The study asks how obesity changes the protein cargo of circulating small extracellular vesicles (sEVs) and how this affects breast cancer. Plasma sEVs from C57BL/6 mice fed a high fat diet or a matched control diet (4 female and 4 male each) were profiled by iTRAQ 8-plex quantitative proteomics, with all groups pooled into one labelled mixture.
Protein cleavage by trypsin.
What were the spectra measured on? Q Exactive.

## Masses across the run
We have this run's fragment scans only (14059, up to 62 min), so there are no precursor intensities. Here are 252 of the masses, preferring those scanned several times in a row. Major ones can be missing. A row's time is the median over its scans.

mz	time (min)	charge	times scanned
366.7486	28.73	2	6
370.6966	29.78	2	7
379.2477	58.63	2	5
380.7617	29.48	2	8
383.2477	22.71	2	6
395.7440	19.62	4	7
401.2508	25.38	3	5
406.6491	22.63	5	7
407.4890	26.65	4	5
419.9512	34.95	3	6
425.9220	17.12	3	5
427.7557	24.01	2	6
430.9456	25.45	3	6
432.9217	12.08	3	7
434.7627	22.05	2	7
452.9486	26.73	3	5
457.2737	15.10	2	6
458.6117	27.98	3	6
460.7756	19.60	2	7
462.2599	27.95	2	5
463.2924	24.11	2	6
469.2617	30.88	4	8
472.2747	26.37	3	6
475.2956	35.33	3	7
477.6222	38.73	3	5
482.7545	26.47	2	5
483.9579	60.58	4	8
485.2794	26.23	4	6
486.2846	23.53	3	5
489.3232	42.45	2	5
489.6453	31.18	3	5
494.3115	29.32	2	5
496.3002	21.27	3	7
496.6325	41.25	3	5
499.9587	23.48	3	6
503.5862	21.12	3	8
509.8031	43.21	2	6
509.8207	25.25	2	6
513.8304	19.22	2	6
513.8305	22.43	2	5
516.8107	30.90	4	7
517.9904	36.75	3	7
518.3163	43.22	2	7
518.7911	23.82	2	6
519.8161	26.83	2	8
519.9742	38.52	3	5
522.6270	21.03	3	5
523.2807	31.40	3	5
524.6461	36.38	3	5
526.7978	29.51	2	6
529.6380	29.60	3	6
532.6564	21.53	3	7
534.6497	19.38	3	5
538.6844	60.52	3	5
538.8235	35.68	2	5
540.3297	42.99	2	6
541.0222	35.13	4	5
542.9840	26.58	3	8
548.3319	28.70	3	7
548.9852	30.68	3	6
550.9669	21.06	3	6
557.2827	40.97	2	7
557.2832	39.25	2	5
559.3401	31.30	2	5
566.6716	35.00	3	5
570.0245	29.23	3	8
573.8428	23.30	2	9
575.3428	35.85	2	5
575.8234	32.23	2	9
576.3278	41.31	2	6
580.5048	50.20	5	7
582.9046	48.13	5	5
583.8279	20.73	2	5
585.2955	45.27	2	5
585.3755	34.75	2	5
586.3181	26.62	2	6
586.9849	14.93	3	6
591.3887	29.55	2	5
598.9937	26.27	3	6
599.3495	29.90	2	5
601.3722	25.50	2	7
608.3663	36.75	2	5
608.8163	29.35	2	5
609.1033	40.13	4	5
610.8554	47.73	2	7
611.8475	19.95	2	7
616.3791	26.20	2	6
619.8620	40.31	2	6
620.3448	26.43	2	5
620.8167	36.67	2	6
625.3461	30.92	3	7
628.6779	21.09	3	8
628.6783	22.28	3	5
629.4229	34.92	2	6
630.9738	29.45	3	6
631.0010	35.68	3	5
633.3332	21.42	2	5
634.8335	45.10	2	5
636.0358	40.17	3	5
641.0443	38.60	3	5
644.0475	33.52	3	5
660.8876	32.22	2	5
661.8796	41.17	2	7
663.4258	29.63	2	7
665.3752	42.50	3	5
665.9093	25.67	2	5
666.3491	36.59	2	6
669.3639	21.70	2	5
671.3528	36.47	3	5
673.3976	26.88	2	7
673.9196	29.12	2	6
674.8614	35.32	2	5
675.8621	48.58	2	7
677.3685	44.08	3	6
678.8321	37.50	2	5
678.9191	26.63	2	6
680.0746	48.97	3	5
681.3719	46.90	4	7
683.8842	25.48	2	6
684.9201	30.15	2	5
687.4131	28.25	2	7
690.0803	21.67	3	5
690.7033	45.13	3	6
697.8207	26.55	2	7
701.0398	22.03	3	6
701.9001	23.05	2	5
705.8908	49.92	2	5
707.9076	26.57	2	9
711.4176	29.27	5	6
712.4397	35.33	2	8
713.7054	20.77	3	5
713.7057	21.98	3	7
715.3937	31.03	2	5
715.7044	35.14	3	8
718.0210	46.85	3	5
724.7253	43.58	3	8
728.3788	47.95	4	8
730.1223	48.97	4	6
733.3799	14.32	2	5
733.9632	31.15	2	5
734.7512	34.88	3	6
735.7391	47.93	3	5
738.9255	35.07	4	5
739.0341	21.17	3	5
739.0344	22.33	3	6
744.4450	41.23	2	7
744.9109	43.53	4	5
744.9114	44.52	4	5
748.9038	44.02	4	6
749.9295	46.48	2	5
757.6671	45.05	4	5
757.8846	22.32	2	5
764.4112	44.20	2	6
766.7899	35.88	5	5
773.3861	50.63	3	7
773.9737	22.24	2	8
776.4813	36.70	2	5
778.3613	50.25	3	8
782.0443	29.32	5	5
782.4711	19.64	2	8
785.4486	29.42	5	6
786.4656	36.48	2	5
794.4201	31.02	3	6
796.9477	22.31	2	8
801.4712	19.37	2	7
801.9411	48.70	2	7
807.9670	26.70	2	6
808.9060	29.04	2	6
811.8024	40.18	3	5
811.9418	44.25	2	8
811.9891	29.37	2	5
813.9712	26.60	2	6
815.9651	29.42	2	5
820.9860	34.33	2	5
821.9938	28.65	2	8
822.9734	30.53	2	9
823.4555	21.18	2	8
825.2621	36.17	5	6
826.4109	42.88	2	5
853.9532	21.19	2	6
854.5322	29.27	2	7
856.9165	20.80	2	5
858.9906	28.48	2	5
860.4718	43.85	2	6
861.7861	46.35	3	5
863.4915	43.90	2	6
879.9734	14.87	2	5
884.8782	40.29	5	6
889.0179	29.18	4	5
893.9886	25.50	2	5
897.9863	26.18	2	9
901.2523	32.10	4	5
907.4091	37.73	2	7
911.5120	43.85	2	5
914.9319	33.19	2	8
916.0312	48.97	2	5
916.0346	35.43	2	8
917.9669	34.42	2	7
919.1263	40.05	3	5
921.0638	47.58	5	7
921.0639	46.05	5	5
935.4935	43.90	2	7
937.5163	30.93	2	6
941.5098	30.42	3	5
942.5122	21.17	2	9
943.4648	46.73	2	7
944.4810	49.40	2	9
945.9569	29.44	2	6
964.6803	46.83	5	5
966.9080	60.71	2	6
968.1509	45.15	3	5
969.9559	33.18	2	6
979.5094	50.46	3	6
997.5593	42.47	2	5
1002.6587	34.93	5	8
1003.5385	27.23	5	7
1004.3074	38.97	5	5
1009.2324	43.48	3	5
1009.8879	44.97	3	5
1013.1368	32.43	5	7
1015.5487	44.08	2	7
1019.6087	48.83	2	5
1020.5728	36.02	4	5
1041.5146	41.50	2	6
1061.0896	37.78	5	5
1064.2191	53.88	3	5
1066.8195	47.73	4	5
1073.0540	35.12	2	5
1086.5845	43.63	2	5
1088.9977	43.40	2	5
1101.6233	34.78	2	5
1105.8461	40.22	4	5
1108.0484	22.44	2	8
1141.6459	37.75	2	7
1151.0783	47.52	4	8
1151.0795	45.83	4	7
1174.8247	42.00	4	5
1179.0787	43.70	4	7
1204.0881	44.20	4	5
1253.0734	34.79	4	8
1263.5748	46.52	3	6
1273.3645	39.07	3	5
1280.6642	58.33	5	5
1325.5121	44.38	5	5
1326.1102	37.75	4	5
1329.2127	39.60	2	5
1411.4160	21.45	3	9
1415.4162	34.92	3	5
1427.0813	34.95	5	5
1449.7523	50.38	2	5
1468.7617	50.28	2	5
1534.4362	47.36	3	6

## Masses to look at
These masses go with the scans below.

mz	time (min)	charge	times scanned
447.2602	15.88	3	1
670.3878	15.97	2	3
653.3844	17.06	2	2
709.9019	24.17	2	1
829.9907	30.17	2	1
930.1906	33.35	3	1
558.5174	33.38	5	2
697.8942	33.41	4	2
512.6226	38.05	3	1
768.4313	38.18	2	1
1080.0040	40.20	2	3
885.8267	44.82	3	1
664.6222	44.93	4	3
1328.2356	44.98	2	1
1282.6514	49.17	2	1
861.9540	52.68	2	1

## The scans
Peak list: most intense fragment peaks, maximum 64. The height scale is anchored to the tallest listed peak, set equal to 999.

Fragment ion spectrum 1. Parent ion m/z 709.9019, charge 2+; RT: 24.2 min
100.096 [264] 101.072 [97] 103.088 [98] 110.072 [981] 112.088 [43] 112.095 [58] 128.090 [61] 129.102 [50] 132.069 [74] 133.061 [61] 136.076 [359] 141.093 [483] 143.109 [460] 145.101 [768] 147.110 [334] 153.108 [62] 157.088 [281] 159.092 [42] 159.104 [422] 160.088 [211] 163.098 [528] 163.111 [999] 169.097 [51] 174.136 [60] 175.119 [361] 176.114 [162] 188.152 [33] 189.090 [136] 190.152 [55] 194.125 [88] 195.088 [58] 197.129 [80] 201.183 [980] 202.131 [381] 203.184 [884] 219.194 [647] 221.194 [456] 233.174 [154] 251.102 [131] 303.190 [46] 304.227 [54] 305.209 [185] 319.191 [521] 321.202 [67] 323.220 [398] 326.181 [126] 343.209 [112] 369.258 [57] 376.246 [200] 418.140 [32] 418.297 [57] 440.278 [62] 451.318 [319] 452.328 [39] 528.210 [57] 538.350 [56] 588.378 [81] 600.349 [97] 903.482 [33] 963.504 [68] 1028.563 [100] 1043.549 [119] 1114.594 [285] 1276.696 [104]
Matches: {"[+304.2054]-ASNLESGIPAR": "50%"}
Assigned peaks: 112.09 [R-NH3 immonium]; 175.12 [y1]; 326.18 [y3-NH3]; 343.21 [y3]; 376.25 [b1]; 600.35 [y6]; 963.50 [b7]; 1043.55 [y10]

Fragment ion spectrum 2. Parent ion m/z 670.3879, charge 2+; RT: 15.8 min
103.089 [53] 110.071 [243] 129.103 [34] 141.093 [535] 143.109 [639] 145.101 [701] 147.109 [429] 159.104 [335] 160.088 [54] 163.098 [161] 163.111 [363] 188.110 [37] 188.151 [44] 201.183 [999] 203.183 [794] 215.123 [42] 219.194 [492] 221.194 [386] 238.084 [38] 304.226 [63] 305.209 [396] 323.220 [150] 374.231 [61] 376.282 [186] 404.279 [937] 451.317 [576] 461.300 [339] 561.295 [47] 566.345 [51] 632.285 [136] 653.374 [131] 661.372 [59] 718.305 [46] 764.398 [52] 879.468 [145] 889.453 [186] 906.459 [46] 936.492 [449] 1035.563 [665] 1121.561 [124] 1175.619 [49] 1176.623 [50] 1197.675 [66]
Matches: {"[+304.2054]-VGPESDK[+304.2054]": "98%"}
Assigned peaks: 305.21 [cleaved tag]; 376.28 [a1]; 404.28 [b1]; 451.32 [y1]; 461.30 [b2]; 566.35 [y2]; 653.37 [y3]; 661.37 [p-H2O^2]; 764.40 [y4-H2O]; 879.47 [y5]; 889.45 [b6]; 936.49 [y6]

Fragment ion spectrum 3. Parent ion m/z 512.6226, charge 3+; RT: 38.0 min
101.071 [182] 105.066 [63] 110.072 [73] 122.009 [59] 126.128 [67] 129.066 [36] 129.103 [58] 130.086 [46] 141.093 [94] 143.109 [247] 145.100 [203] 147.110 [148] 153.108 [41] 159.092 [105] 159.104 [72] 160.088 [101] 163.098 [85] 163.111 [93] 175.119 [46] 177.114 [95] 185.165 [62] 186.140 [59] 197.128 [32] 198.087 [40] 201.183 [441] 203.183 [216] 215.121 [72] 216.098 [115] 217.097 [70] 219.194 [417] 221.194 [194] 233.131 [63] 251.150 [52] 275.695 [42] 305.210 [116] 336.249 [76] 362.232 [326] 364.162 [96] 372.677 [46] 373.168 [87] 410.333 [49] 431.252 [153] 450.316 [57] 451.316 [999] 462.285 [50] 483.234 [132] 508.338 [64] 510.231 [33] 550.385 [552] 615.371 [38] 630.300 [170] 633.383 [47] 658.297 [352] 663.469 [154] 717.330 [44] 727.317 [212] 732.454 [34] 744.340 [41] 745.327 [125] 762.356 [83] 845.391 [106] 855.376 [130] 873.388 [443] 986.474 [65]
Matches: {"[+304.2054]-GC[+45.9877]FSQLVK[+304.2054]": "90%"}
Assigned peaks: 101.07 [Q immonium]; 198.09 [internal-SQ-H2O]; 216.10 [internal-SQ]; 275.70 [y2^2]; 305.21 [cleaved tag]; 362.23 [b1]; 451.32 [y1]; 483.23 [a2]; 550.39 [y2]; 630.30 [a3]; 658.30 [b3]; 663.47 [y3]; 717.33 [a4]; 727.32 [b4-H2O]; 745.33 [b4]; 845.39 [a5]; 855.38 [b5-H2O]; 873.39 [b5]; 986.47 [b6]

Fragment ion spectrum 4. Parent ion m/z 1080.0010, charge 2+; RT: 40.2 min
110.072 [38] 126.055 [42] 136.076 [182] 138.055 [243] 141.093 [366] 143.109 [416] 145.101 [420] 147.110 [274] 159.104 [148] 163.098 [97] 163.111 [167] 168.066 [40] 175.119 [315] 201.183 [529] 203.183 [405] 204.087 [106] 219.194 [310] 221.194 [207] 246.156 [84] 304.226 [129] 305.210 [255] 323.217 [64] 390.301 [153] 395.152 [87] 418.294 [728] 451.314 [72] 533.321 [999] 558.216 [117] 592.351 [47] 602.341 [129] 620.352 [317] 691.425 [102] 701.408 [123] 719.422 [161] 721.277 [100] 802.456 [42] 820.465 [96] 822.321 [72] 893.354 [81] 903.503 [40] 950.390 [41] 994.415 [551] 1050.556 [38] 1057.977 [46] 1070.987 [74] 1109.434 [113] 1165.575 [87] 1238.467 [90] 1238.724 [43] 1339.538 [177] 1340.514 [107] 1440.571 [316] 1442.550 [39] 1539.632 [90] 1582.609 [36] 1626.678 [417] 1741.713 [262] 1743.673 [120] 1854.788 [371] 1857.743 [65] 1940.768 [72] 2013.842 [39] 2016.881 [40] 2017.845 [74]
Matches: {"[+304.2054]-LDSVTTEDTATYYC[+45.9877]AR": "90%"}
Assigned peaks: 136.08 [Y immonium]; 175.12 [y1]; 246.16 [y2]; 305.21 [cleaved tag]; 390.30 [a1]; 395.15 [y3]; 418.29 [b1]; 533.32 [b2]; 558.22 [y4]; 592.35 [a3]; 602.34 [b3-H2O]; 620.35 [b3]; 691.43 [a4]; 701.41 [b4-H2O]; 719.42 [b4]; 721.28 [y5]; 802.46 [b5-H2O]; 820.47 [b5]; 822.32 [y6]; 893.35 [y7]; 903.50 [b6-H2O]; 994.42 [y8]; 1050.56 [b7]; 1070.99 [p-H2O^2]; 1109.43 [y9]; 1165.58 [b8]; 1238.47 [y10]; 1339.54 [y11]; 1440.57 [y12]; 1539.63 [y13]; 1626.68 [y14]; 1741.71 [y15]

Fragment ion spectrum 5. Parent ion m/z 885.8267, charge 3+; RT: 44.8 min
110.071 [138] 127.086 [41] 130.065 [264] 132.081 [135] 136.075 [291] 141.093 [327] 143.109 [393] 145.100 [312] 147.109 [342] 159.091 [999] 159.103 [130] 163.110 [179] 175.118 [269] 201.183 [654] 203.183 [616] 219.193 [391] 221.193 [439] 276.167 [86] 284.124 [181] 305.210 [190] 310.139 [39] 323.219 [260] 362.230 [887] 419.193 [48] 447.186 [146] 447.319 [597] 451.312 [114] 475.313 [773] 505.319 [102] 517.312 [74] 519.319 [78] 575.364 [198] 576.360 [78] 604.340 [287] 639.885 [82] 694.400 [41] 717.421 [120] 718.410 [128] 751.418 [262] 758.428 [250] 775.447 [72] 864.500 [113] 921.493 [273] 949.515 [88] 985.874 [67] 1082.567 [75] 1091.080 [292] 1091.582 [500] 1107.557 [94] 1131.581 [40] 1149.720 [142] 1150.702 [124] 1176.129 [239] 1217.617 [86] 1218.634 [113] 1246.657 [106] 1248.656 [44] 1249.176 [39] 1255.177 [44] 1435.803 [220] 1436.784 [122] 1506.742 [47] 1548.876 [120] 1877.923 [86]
Matches: {"[+304.2054]-GLPGEYWLGNDK[+304.2054]ISQLTR": "99%"}
Assigned peaks: 136.08 [Y immonium]; 159.09 [W immonium]; 175.12 [y1]; 276.17 [y2]; 284.12 [internal-PGE]; 305.21 [cleaved tag]; 362.23 [b1]; 447.19 [internal-PGEY]; 447.32 [a2]; 475.31 [b2]; 517.31 [y4]; 575.36 [y7^2]; 604.34 [y5]; 717.42 [y6]; 718.41 [y10^2]; 758.43 [b5]; 921.49 [b6]; 949.52 [y13^2]; 1082.57 [y16-NH3^2]; 1091.08 [y16^2]; 1091.58 [y16^2 iso1]; 1107.56 [b7]; 1149.72 [y7]; 1435.80 [y10]; 1506.74 [b11]; 1548.88 [y11]

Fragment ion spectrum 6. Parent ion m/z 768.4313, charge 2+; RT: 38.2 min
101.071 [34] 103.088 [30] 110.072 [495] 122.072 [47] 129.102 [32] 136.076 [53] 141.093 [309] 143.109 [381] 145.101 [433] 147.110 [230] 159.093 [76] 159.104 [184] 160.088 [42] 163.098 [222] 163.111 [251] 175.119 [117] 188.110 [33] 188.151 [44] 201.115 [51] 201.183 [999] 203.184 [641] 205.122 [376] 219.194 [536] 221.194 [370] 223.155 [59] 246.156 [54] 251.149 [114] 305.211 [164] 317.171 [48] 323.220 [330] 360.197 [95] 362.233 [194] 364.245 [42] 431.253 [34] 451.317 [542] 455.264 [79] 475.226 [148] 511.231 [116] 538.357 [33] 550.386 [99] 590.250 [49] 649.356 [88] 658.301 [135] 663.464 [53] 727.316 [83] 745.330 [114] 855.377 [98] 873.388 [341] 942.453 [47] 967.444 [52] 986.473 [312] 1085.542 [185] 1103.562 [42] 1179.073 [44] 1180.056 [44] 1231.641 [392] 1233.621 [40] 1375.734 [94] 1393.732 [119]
The same neutral mass as scan 3, at another charge and at about the same time. Recurring here: that scan's b1, b3, b4, b5, b6, y1, y2 and y3.
Matches: {"[+304.2054]-GC[+45.9877]FSQLVK[+304.2054]": "90%"}
Assigned peaks: 101.07 [Q immonium]; 305.21 [cleaved tag]; 362.23 [b1]; 451.32 [y1]; 511.23 [b2]; 550.39 [y2]; 658.30 [b3]; 663.46 [y3]; 727.32 [b4-H2O]; 745.33 [b4]; 855.38 [b5-H2O]; 873.39 [b5]; 986.47 [b6]; 1085.54 [b7]

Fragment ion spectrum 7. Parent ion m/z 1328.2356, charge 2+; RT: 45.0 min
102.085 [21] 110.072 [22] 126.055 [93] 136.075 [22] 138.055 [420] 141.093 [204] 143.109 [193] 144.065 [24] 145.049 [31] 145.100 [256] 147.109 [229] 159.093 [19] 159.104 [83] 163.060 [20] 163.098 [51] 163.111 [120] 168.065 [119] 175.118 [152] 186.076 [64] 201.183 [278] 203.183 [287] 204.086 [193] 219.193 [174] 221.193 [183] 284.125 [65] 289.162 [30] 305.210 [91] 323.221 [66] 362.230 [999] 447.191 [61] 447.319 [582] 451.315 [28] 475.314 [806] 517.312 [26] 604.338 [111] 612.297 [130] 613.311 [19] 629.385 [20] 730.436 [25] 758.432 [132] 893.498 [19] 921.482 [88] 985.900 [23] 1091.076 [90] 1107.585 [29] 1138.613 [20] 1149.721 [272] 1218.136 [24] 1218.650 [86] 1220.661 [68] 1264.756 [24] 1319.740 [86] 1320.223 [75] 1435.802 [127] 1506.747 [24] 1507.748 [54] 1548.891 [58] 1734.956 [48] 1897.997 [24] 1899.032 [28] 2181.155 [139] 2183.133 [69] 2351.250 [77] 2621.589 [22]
The same neutral mass as scan 5, at another charge and at about the same time. The peaks in common include scan 5's b11, y1, y4, y5, y7, y10, y11 and y16^2.
Matches: {"[+304.2054]-GLPGEYWLGNDK[+304.2054]ISQLTR": "99%"}
Assigned peaks: 136.08 [Y immonium]; 159.09 [W immonium]; 175.12 [y1]; 284.13 [internal-PGE]; 305.21 [cleaved tag]; 362.23 [b1]; 447.32 [a2]; 475.31 [b2]; 517.31 [y4]; 604.34 [y5]; 629.39 [b4]; 730.44 [a5]; 758.43 [b5]; 893.50 [a6]; 921.48 [b6]; 1091.08 [y16^2]; 1107.59 [b7]; 1138.61 [y17-H2O^2]; 1149.72 [y7]; 1220.66 [b8]; 1264.76 [y8]; 1319.74 [p-NH3^2]; 1435.80 [y10]; 1506.75 [b11]; 1548.89 [y11]; 1734.96 [y12]; 1898.00 [y13]; 2181.16 [y16]

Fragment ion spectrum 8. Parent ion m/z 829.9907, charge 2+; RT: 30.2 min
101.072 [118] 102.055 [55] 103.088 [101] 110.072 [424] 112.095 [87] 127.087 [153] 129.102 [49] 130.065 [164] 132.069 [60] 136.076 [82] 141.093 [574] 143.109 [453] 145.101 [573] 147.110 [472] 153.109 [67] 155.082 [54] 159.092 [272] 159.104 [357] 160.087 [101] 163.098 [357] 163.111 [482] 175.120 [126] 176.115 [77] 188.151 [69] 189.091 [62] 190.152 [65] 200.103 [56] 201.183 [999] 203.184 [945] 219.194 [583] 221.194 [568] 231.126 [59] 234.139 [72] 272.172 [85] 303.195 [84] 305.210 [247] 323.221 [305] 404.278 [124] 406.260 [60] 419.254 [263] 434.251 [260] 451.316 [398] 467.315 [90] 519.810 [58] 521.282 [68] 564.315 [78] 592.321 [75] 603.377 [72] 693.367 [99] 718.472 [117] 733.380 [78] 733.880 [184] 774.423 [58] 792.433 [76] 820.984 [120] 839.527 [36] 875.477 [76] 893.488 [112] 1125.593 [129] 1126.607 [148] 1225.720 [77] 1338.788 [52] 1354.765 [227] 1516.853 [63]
Matches: {"[+304.2054]-ESATVTCLVK[+304.2054]": "75%"}
Assigned peaks: 102.06 [E immonium]; 305.21 [cleaved tag]; 406.26 [a1]; 434.25 [b1]; 451.32 [y1]; 521.28 [b2]; 564.32 [a3]; 592.32 [b3]; 693.37 [b4]; 774.42 [b5-H2O]; 792.43 [b5]; 820.98 [p-H2O^2]; 875.48 [b6-H2O]; 893.49 [b6]; 1225.72 [y9]

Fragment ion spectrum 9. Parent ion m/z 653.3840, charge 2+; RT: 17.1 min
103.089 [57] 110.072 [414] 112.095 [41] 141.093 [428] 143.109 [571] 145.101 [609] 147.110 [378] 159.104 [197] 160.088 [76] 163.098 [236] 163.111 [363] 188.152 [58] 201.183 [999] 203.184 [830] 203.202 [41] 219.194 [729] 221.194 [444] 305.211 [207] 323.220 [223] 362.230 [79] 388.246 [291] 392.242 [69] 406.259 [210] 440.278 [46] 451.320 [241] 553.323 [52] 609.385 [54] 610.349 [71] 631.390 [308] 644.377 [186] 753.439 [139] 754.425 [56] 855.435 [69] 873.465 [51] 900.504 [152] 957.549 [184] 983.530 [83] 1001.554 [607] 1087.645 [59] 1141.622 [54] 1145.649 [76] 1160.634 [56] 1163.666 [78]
Matches: {"[+304.2054]-TFGSGTK[+304.2054]": "65%"}
Assigned peaks: 305.21 [cleaved tag]; 406.26 [b1]; 451.32 [y1]; 553.32 [b2]; 609.39 [y3]; 610.35 [b3]; 644.38 [p-H2O^2]; 753.44 [y5]; 900.50 [y6]

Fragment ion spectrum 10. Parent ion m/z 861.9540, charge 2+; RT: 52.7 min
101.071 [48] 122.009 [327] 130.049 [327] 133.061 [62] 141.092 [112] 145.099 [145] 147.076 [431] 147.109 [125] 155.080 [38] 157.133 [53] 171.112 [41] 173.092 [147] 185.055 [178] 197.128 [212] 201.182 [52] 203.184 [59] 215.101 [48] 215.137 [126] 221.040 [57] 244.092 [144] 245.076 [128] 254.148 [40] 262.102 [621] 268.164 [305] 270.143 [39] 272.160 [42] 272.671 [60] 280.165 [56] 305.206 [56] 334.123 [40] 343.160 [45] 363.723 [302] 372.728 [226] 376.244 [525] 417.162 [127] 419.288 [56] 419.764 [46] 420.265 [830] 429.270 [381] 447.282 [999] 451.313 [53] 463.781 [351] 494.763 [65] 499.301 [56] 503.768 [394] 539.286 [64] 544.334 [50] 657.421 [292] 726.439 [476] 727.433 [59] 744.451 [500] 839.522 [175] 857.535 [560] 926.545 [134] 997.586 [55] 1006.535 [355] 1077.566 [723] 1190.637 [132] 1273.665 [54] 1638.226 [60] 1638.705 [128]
Matches: {"[+304.2054]-AAPLSLC[+45.9877]ALTAVDQ": "90%"}
Assigned peaks: 101.07 [Q immonium]; 130.05 [y1-NH3]; 147.08 [y1]; 155.08 [internal-TA-H2O]; 171.11 [internal-AV]; 173.09 [internal-TA]; 197.13 [internal-LT-H2O]; 215.10 [internal-VD]; 215.14 [internal-LT]; 221.04 [internal-C[+45.9877]A]; 244.09 [y2-H2O]; 245.08 [y2-NH3]; 254.15 [internal-TAV-H2O]; 262.10 [y2]; 272.16 [internal-TAV]; 334.12 [internal-LC[+45.9877]A]; 343.16 [y3-H2O]; 376.24 [b1]; 419.29 [a2]; 429.27 [b2-H2O]; 447.28 [b2]; 544.33 [b3]; 657.42 [b4]; 726.44 [b5-H2O]; 744.45 [b5]; 839.52 [b6-H2O]; 857.54 [b6]; 1006.54 [b7]; 1077.57 [b8]; 1190.64 [b9]

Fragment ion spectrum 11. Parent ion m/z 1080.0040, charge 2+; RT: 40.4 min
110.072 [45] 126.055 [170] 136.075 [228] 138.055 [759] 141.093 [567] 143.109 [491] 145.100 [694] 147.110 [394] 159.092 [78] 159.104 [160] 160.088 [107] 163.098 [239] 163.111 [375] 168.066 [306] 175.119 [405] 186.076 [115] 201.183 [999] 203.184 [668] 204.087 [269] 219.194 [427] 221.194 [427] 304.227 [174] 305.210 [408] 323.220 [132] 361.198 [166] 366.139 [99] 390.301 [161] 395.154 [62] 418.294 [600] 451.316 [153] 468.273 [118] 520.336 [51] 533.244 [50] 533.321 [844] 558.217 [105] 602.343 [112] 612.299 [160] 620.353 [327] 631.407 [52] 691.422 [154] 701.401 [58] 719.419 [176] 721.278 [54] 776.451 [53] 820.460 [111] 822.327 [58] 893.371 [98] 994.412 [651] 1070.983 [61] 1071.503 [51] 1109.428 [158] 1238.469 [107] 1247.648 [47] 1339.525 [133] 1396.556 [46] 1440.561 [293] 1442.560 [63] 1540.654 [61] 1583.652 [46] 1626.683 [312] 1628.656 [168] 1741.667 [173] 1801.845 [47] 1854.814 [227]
The same precursor as scan 4 and at about the same time. Shared peaks include that scan's y6, y7, y8, y9, y10, y11, y12 and y14.
Matches: {"[+304.2054]-LDSVTTEDTATYYC[+45.9877]AR": "90%"}
Assigned peaks: 136.08 [Y immonium]; 175.12 [y1]; 305.21 [cleaved tag]; 390.30 [a1]; 395.15 [y3]; 418.29 [b1]; 533.32 [b2]; 558.22 [y4]; 602.34 [b3-H2O]; 620.35 [b3]; 691.42 [a4]; 701.40 [b4-H2O]; 719.42 [b4]; 721.28 [y5]; 820.46 [b5]; 822.33 [y6]; 893.37 [y7]; 994.41 [y8]; 1070.98 [p-H2O^2]; 1071.50 [p-NH3^2]; 1109.43 [y9]; 1238.47 [y10]; 1339.53 [y11]; 1440.56 [y12]; 1626.68 [y14]

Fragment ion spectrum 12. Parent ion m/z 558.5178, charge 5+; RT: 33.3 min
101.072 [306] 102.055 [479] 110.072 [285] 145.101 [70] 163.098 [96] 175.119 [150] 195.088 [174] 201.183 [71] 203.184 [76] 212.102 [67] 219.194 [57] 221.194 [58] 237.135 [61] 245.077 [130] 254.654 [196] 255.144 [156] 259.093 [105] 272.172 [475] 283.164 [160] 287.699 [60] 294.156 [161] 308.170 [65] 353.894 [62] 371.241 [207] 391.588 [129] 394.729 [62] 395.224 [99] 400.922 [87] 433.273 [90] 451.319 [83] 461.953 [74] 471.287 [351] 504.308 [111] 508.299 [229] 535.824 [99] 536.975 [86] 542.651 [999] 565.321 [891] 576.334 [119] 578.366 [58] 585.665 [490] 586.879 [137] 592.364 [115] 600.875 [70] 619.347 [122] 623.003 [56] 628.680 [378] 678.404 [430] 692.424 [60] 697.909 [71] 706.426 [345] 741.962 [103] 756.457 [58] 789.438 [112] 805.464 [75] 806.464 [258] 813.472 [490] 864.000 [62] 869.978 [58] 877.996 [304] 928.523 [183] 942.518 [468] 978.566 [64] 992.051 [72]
Matches: {"[+304.2054]-LRPRPYLPNVDEEVQIGHVPR": "99%"}
Assigned peaks: 101.07 [Q immonium]; 102.06 [E immonium]; 110.07 [H immonium]; 175.12 [y1]; 195.09 [internal-GH]; 212.10 [internal-PN]; 237.14 [internal-HV]; 245.08 [internal-DE]; 254.65 [y4^2]; 255.14 [y2-NH3]; 259.09 [internal-EE]; 272.17 [y2]; 283.16 [y5^2]; 287.70 [b2^2]; 294.16 [internal-GHV]; 308.17 [internal-IGH]; 371.24 [y3]; 395.22 [y7-NH3^2]; 400.92 [b7^3]; 433.27 [b8^3]; 471.29 [b9^3]; 504.31 [b10^3]; 508.30 [y4]; 535.82 [b6-NH3^2]; 542.65 [b11^3]; 565.32 [y5]; 585.67 [b12^3]; 592.36 [b7-NH3^2]; 600.88 [b7^2]; 628.68 [b13^3]; 678.40 [y6]; 697.91 [b9-NH3^2]; 706.43 [b9^2]; 789.44 [y7-NH3]; 806.46 [y7]; 813.47 [b11^2]; 878.00 [b12^2]; 942.52 [b13^2]; 992.05 [b14^2]

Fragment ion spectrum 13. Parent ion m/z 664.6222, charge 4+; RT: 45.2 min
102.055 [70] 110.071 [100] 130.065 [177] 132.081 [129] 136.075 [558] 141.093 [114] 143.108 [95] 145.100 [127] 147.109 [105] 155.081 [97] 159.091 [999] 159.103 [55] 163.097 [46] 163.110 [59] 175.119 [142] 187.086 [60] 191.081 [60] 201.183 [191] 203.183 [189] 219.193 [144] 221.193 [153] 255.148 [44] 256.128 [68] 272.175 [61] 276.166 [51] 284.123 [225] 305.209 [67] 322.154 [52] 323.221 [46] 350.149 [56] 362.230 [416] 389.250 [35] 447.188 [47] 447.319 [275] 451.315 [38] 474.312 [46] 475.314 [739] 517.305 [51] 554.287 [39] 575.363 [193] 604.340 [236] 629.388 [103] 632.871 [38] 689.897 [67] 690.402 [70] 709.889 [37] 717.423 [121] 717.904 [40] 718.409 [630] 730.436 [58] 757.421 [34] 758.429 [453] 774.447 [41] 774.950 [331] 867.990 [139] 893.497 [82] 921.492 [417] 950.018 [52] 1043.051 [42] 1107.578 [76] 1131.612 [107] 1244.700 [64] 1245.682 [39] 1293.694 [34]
The same neutral mass as scan 5, at another charge and at about the same time. Recurring here: that scan's b7, y1, y2, y4, y5, y6, y7^2 and y10^2.
Matches: {"[+304.2054]-GLPGEYWLGNDK[+304.2054]ISQLTR": "99%"}
Assigned peaks: 102.06 [E immonium]; 136.08 [Y immonium]; 155.08 [internal-PG]; 159.09 [W immonium]; 175.12 [y1]; 276.17 [y2]; 284.12 [internal-PGE]; 305.21 [cleaved tag]; 322.15 [internal-YW-CO]; 350.15 [internal-YW]; 362.23 [b1]; 389.25 [y3]; 447.19 [internal-PGEY]; 447.32 [a2]; 475.31 [b2]; 517.31 [y4]; 575.36 [y7^2]; 604.34 [y5]; 629.39 [b4]; 632.87 [y8^2]; 689.90 [y9^2]; 690.40 [y9^2 iso1]; 709.89 [y10-NH3^2]; 717.42 [y6]; 718.41 [y10^2]; 730.44 [a5]; 758.43 [b5]; 774.95 [y11^2]; 867.99 [y12^2]; 893.50 [a6]; 921.49 [b6]; 1107.58 [b7]

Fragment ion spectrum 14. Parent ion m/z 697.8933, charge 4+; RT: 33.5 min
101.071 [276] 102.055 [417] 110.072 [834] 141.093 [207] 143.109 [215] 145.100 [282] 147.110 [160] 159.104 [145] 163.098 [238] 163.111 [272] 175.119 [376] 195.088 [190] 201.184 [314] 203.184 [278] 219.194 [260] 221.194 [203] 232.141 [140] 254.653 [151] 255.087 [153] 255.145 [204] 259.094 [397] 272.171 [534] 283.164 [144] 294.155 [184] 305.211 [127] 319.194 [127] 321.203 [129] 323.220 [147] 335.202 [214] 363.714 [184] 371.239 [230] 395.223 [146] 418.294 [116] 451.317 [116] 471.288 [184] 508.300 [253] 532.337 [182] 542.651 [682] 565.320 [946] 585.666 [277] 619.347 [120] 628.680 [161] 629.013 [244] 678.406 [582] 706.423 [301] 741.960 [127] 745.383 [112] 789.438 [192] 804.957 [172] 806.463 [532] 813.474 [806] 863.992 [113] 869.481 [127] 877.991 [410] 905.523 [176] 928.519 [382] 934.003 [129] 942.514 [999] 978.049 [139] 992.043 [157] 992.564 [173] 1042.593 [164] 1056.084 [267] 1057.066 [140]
The same neutral mass as scan 12, in a different charge state and at about the same time. The peaks in common include that scan's y2, y3, y4, y4^2, y5, y5^2, y6 and y7.
Matches: {"[+304.2054]-LRPRPYLPNVDEEVQIGHVPR": "99%"}
Assigned peaks: 101.07 [Q immonium]; 102.06 [E immonium]; 110.07 [H immonium]; 175.12 [y1]; 195.09 [internal-GH]; 254.65 [y4^2]; 255.15 [y2-NH3]; 259.09 [internal-EE]; 272.17 [y2]; 283.16 [y5^2]; 294.16 [internal-GHV]; 305.21 [cleaved tag]; 371.24 [y3]; 395.22 [y7-NH3^2]; 418.29 [b1]; 471.29 [b9^3]; 508.30 [y4]; 542.65 [b11^3]; 565.32 [y5]; 585.67 [b12^3]; 628.68 [b13^3]; 629.01 [b13^3 iso1]; 678.41 [y6]; 706.42 [b9^2]; 789.44 [y7-NH3]; 804.96 [b11-NH3^2]; 806.46 [y7]; 813.47 [b11^2]; 869.48 [b12-NH3^2]; 877.99 [b12^2]; 905.52 [y8]; 934.00 [b13-NH3^2]; 942.51 [b13^2]; 992.04 [b14^2]; 1056.08 [b15^2]

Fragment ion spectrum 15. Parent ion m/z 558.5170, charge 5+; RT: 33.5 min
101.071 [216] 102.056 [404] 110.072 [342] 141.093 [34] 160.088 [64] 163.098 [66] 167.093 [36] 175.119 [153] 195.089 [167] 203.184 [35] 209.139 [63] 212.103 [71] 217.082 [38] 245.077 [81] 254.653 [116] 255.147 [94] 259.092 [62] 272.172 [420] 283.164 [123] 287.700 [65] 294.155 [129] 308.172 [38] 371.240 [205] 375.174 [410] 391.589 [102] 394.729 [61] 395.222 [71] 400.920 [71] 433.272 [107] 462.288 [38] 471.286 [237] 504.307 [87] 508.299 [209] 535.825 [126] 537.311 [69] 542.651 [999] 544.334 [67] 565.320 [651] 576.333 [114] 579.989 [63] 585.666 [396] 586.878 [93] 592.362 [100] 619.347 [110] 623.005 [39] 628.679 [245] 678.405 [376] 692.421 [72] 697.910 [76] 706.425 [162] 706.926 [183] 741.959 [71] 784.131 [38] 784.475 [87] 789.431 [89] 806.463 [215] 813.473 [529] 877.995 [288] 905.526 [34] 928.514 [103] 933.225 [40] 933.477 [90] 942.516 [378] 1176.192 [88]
Same precursor as scan 12 and at about the same time. Recurring here: that scan's y2, y3, y4, y4^2, y5, y5^2, y6 and y7.
Matches: {"[+304.2054]-LRPRPYLPNVDEEVQIGHVPR": "99%"}
Assigned peaks: 101.07 [Q immonium]; 102.06 [E immonium]; 110.07 [H immonium]; 167.09 [internal-GH-CO]; 175.12 [y1]; 195.09 [internal-GH]; 212.10 [internal-PN]; 217.08 [internal-DE-CO]; 245.08 [internal-DE]; 254.65 [y4^2]; 255.15 [y2-NH3]; 259.09 [internal-EE]; 272.17 [y2]; 283.16 [y5^2]; 287.70 [b2^2]; 294.16 [internal-GHV]; 308.17 [internal-IGH]; 371.24 [y3]; 395.22 [y7-NH3^2]; 400.92 [b7^3]; 433.27 [b8^3]; 471.29 [b9^3]; 504.31 [b10^3]; 508.30 [y4]; 535.83 [b6-NH3^2]; 542.65 [b11^3]; 544.33 [b6^2]; 565.32 [y5]; 585.67 [b12^3]; 592.36 [b7-NH3^2]; 628.68 [b13^3]; 678.41 [y6]; 697.91 [b9-NH3^2]; 706.43 [b9^2]; 706.93 [b9^2 iso1]; 789.43 [y7-NH3]; 806.46 [y7]; 813.47 [b11^2]; 878.00 [b12^2]; 905.53 [y8]; 942.52 [b13^2]

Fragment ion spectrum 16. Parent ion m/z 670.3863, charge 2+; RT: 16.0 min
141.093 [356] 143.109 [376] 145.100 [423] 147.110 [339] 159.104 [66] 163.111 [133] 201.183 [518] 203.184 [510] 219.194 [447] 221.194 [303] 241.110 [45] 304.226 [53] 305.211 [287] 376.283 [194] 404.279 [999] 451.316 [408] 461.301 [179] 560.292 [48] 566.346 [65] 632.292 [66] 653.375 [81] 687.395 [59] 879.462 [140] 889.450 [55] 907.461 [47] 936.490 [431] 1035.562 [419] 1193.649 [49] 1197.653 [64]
Same precursor as scan 2 and at about the same time. The peaks in common include that scan's b1, b2, b6, y1, y2, y3, y5 and y6.
Matches: {"[+304.2054]-VGPESDK[+304.2054]": "99%"}
Assigned peaks: 305.21 [cleaved tag]; 376.28 [a1]; 404.28 [b1]; 451.32 [y1]; 461.30 [b2]; 566.35 [y2]; 653.38 [y3]; 687.40 [b4]; 879.46 [y5]; 889.45 [b6]; 936.49 [y6]

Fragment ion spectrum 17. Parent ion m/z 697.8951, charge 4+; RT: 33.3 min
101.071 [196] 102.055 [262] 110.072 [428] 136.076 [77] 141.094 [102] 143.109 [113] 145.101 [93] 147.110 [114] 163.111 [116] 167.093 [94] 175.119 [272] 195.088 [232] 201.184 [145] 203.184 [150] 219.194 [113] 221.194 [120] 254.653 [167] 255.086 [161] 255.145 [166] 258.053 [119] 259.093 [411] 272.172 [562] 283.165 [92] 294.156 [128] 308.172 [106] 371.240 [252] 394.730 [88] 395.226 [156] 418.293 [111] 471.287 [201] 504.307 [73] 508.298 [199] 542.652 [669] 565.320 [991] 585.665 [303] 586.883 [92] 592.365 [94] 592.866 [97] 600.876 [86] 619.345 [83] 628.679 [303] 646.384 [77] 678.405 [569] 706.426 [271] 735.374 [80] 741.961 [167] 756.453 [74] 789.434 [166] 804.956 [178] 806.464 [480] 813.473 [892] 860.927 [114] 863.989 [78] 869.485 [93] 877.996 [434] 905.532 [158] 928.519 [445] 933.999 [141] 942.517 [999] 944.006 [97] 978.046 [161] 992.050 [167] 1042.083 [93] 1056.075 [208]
The same neutral mass as scan 12, at another charge and at about the same time. Shared peaks include that scan's y2, y3, y4, y4^2, y5, y5^2, y6 and y7.
Matches: {"[+304.2054]-LRPRPYLPNVDEEVQIGHVPR": "99%"}
Assigned peaks: 101.07 [Q immonium]; 102.06 [E immonium]; 110.07 [H immonium]; 136.08 [Y immonium]; 167.09 [internal-GH-CO]; 175.12 [y1]; 195.09 [internal-GH]; 254.65 [y4^2]; 255.15 [y2-NH3]; 259.09 [internal-EE]; 272.17 [y2]; 283.17 [y5^2]; 294.16 [internal-GHV]; 308.17 [internal-IGH]; 371.24 [y3]; 395.23 [y7-NH3^2]; 418.29 [b1]; 471.29 [b9^3]; 504.31 [b10^3]; 508.30 [y4]; 542.65 [b11^3]; 565.32 [y5]; 585.67 [b12^3]; 592.37 [b7-NH3^2]; 592.87 [b7-NH3^2 iso1]; 600.88 [b7^2]; 628.68 [b13^3]; 678.41 [y6]; 706.43 [b9^2]; 789.43 [y7-NH3]; 804.96 [b11-NH3^2]; 806.46 [y7]; 813.47 [b11^2]; 869.49 [b12-NH3^2]; 878.00 [b12^2]; 905.53 [y8]; 934.00 [b13-NH3^2]; 942.52 [b13^2]; 992.05 [b14^2]; 1056.08 [b15^2]

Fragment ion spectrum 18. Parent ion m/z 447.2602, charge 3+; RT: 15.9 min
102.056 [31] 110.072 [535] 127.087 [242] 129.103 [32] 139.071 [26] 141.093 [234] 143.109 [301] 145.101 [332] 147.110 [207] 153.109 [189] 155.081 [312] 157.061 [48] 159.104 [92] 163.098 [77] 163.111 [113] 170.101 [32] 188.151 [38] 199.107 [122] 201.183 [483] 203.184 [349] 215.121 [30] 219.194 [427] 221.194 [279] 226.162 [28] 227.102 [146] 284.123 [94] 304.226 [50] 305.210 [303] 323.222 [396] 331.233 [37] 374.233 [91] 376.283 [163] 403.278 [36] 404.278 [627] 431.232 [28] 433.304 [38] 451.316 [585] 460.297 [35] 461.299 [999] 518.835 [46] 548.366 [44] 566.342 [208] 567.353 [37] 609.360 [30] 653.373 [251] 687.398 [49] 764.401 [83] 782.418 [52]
Same neutral mass as scan 16, in a different charge state and at about the same time. The peaks in common include scan 16's b1, b2, b4, y1, y2 and y3.
Matches: {"[+304.2054]-VGPESDK[+304.2054]": "99%"}
Assigned peaks: 102.06 [E immonium]; 226.16 [y1^2]; 284.12 [internal-GPE]; 305.21 [cleaved tag]; 376.28 [a1]; 404.28 [b1]; 431.23 [y5-H2O^2]; 433.30 [a2]; 451.32 [y1]; 461.30 [b2]; 566.34 [y2]; 653.37 [y3]; 687.40 [b4]; 764.40 [y4-H2O]; 782.42 [y4]

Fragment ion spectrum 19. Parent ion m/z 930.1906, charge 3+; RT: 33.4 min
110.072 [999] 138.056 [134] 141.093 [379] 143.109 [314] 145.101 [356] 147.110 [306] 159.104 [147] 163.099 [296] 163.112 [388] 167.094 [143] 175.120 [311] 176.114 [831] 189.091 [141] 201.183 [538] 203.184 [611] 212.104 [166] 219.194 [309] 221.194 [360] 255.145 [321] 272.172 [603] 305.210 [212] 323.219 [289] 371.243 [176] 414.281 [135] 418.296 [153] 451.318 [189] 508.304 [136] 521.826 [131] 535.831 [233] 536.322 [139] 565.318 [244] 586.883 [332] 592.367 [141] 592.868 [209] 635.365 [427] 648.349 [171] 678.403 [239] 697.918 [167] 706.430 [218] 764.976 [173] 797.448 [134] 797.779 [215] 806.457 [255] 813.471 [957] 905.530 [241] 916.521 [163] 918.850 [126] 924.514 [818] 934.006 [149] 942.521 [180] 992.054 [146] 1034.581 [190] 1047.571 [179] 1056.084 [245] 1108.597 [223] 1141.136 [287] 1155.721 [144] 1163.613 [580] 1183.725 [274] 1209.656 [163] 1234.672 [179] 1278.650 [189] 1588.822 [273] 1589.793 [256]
The same neutral mass as scan 17, at another charge and at about the same time. The peaks in common include scan 17's y1, y2, y3, y4, y5, y6, y7 and y8.
Matches: {"[+304.2054]-LRPRPYLPNVDEEVQIGHVPR": "99%"}
Assigned peaks: 110.07 [H immonium]; 175.12 [y1]; 212.10 [internal-PN]; 255.15 [y2-NH3]; 272.17 [y2]; 305.21 [cleaved tag]; 371.24 [y3]; 414.28 [b4^2]; 418.30 [b1]; 508.30 [y4]; 535.83 [b6-NH3^2]; 565.32 [y5]; 592.37 [b7-NH3^2]; 678.40 [y6]; 697.92 [b9-NH3^2]; 706.43 [b9^2]; 806.46 [y7]; 813.47 [b11^2]; 905.53 [y8]; 924.51 [p-NH3^3]; 934.01 [b13-NH3^2]; 942.52 [b13^2]; 992.05 [b14^2]; 1034.58 [y9]; 1047.57 [b15-NH3^2]; 1056.08 [b15^2]; 1141.14 [b17^2]; 1163.61 [y10]; 1183.73 [b7-NH3]; 1209.66 [b18^2]; 1278.65 [y11]; 1588.82 [y14]

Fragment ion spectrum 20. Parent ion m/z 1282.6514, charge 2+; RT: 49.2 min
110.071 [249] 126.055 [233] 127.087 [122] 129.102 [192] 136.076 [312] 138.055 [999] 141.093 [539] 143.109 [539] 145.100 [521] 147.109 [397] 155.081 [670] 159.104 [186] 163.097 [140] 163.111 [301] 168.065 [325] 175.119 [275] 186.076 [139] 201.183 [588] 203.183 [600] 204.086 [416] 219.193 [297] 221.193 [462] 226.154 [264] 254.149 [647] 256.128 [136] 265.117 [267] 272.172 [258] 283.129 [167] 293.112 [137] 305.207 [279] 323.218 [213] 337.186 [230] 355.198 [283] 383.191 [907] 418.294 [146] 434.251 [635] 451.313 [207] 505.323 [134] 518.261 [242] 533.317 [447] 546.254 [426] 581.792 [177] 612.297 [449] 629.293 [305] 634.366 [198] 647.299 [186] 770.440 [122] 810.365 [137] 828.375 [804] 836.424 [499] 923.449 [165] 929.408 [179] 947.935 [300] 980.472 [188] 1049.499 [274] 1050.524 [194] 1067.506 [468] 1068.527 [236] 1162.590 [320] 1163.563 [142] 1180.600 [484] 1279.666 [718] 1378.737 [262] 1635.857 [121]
Matches: {"[+304.2054]-EVTSDSGSIVVSGLTPGVEYTY": "99%"}
Assigned peaks: 136.08 [Y immonium]; 254.15 [internal-PGV]; 256.13 [internal-TPG]; 265.12 [y2-H2O]; 283.13 [y2]; 383.19 [internal-PGVE]; 434.25 [b1]; 505.32 [a2]; 533.32 [b2]; 546.25 [internal-PGVEY]; 634.37 [b3]; 647.30 [internal-PGVEYT]; 810.37 [y7-H2O]; 828.38 [y7]; 836.42 [b5]; 923.45 [b6]; 929.41 [y8]; 980.47 [b7]; 1049.50 [b8-H2O]; 1067.51 [b8]; 1162.59 [b9-H2O]; 1180.60 [b9]; 1279.67 [b10]; 1378.74 [b11]; 1635.86 [b14]

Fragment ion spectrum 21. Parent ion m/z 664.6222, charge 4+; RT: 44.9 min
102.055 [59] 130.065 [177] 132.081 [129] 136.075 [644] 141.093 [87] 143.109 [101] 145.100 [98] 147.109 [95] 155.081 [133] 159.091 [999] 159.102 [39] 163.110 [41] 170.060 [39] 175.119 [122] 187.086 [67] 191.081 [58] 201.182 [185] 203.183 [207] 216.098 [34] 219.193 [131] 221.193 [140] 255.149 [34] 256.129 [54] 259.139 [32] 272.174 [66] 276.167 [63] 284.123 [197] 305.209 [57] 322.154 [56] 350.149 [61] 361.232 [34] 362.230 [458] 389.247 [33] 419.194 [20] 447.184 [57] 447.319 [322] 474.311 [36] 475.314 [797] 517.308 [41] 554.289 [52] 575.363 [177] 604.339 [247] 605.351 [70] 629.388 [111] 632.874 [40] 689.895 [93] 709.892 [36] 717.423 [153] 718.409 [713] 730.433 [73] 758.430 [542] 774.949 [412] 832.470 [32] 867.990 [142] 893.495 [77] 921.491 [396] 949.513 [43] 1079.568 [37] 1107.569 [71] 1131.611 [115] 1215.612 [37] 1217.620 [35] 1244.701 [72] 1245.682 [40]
Same precursor as scan 13 and at about the same time. Recurring here: scan 13's y5, y6, y7^2, y8^2, y9^2, y10^2, y11^2 and y12^2.
Matches: {"[+304.2054]-GLPGEYWLGNDK[+304.2054]ISQLTR": "99%"}
Assigned peaks: 102.06 [E immonium]; 136.08 [Y immonium]; 155.08 [internal-PG]; 159.09 [W immonium]; 175.12 [y1]; 216.10 [internal-SQ]; 259.14 [y2-NH3]; 276.17 [y2]; 284.12 [internal-PGE]; 305.21 [cleaved tag]; 322.15 [internal-YW-CO]; 350.15 [internal-YW]; 362.23 [b1]; 389.25 [y3]; 447.18 [internal-PGEY]; 447.32 [a2]; 475.31 [b2]; 517.31 [y4]; 575.36 [y7^2]; 604.34 [y5]; 629.39 [b4]; 632.87 [y8^2]; 689.90 [y9^2]; 709.89 [y10-NH3^2]; 717.42 [y6]; 718.41 [y10^2]; 730.43 [a5]; 758.43 [b5]; 774.95 [y11^2]; 867.99 [y12^2]; 893.50 [a6]; 921.49 [b6]; 949.51 [y13^2]; 1079.57 [a7]; 1107.57 [b7]

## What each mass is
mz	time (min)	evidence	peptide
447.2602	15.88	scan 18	[+304.2054]-VGPESDK[+304.2054]
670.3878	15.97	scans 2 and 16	[+304.2054]-VGPESDK[+304.2054]
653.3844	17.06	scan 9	[+304.2054]-TFGSGTK[+304.2054] (uncertain)
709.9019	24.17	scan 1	[+304.2054]-ASNLESGIPAR (uncertain)
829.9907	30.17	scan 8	[+304.2054]-ESATVTCLVK[+304.2054] (uncertain)
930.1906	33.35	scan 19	[+304.2054]-LRPRPYLPNVDEEVQIGHVPR
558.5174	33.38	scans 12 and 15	[+304.2054]-LRPRPYLPNVDEEVQIGHVPR
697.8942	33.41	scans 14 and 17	[+304.2054]-LRPRPYLPNVDEEVQIGHVPR
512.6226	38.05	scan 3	[+304.2054]-GC[+45.9877]FSQLVK[+304.2054]
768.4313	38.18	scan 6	[+304.2054]-GC[+45.9877]FSQLVK[+304.2054]
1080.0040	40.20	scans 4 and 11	[+304.2054]-LDSVTTEDTATYYC[+45.9877]AR
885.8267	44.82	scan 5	[+304.2054]-GLPGEYWLGNDK[+304.2054]ISQLTR
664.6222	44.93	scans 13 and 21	[+304.2054]-GLPGEYWLGNDK[+304.2054]ISQLTR
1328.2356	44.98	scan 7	[+304.2054]-GLPGEYWLGNDK[+304.2054]ISQLTR
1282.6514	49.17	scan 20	[+304.2054]-EVTSDSGSIVVSGLTPGVEYTY
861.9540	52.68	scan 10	[+304.2054]-AAPLSLC[+45.9877]ALTAVDQ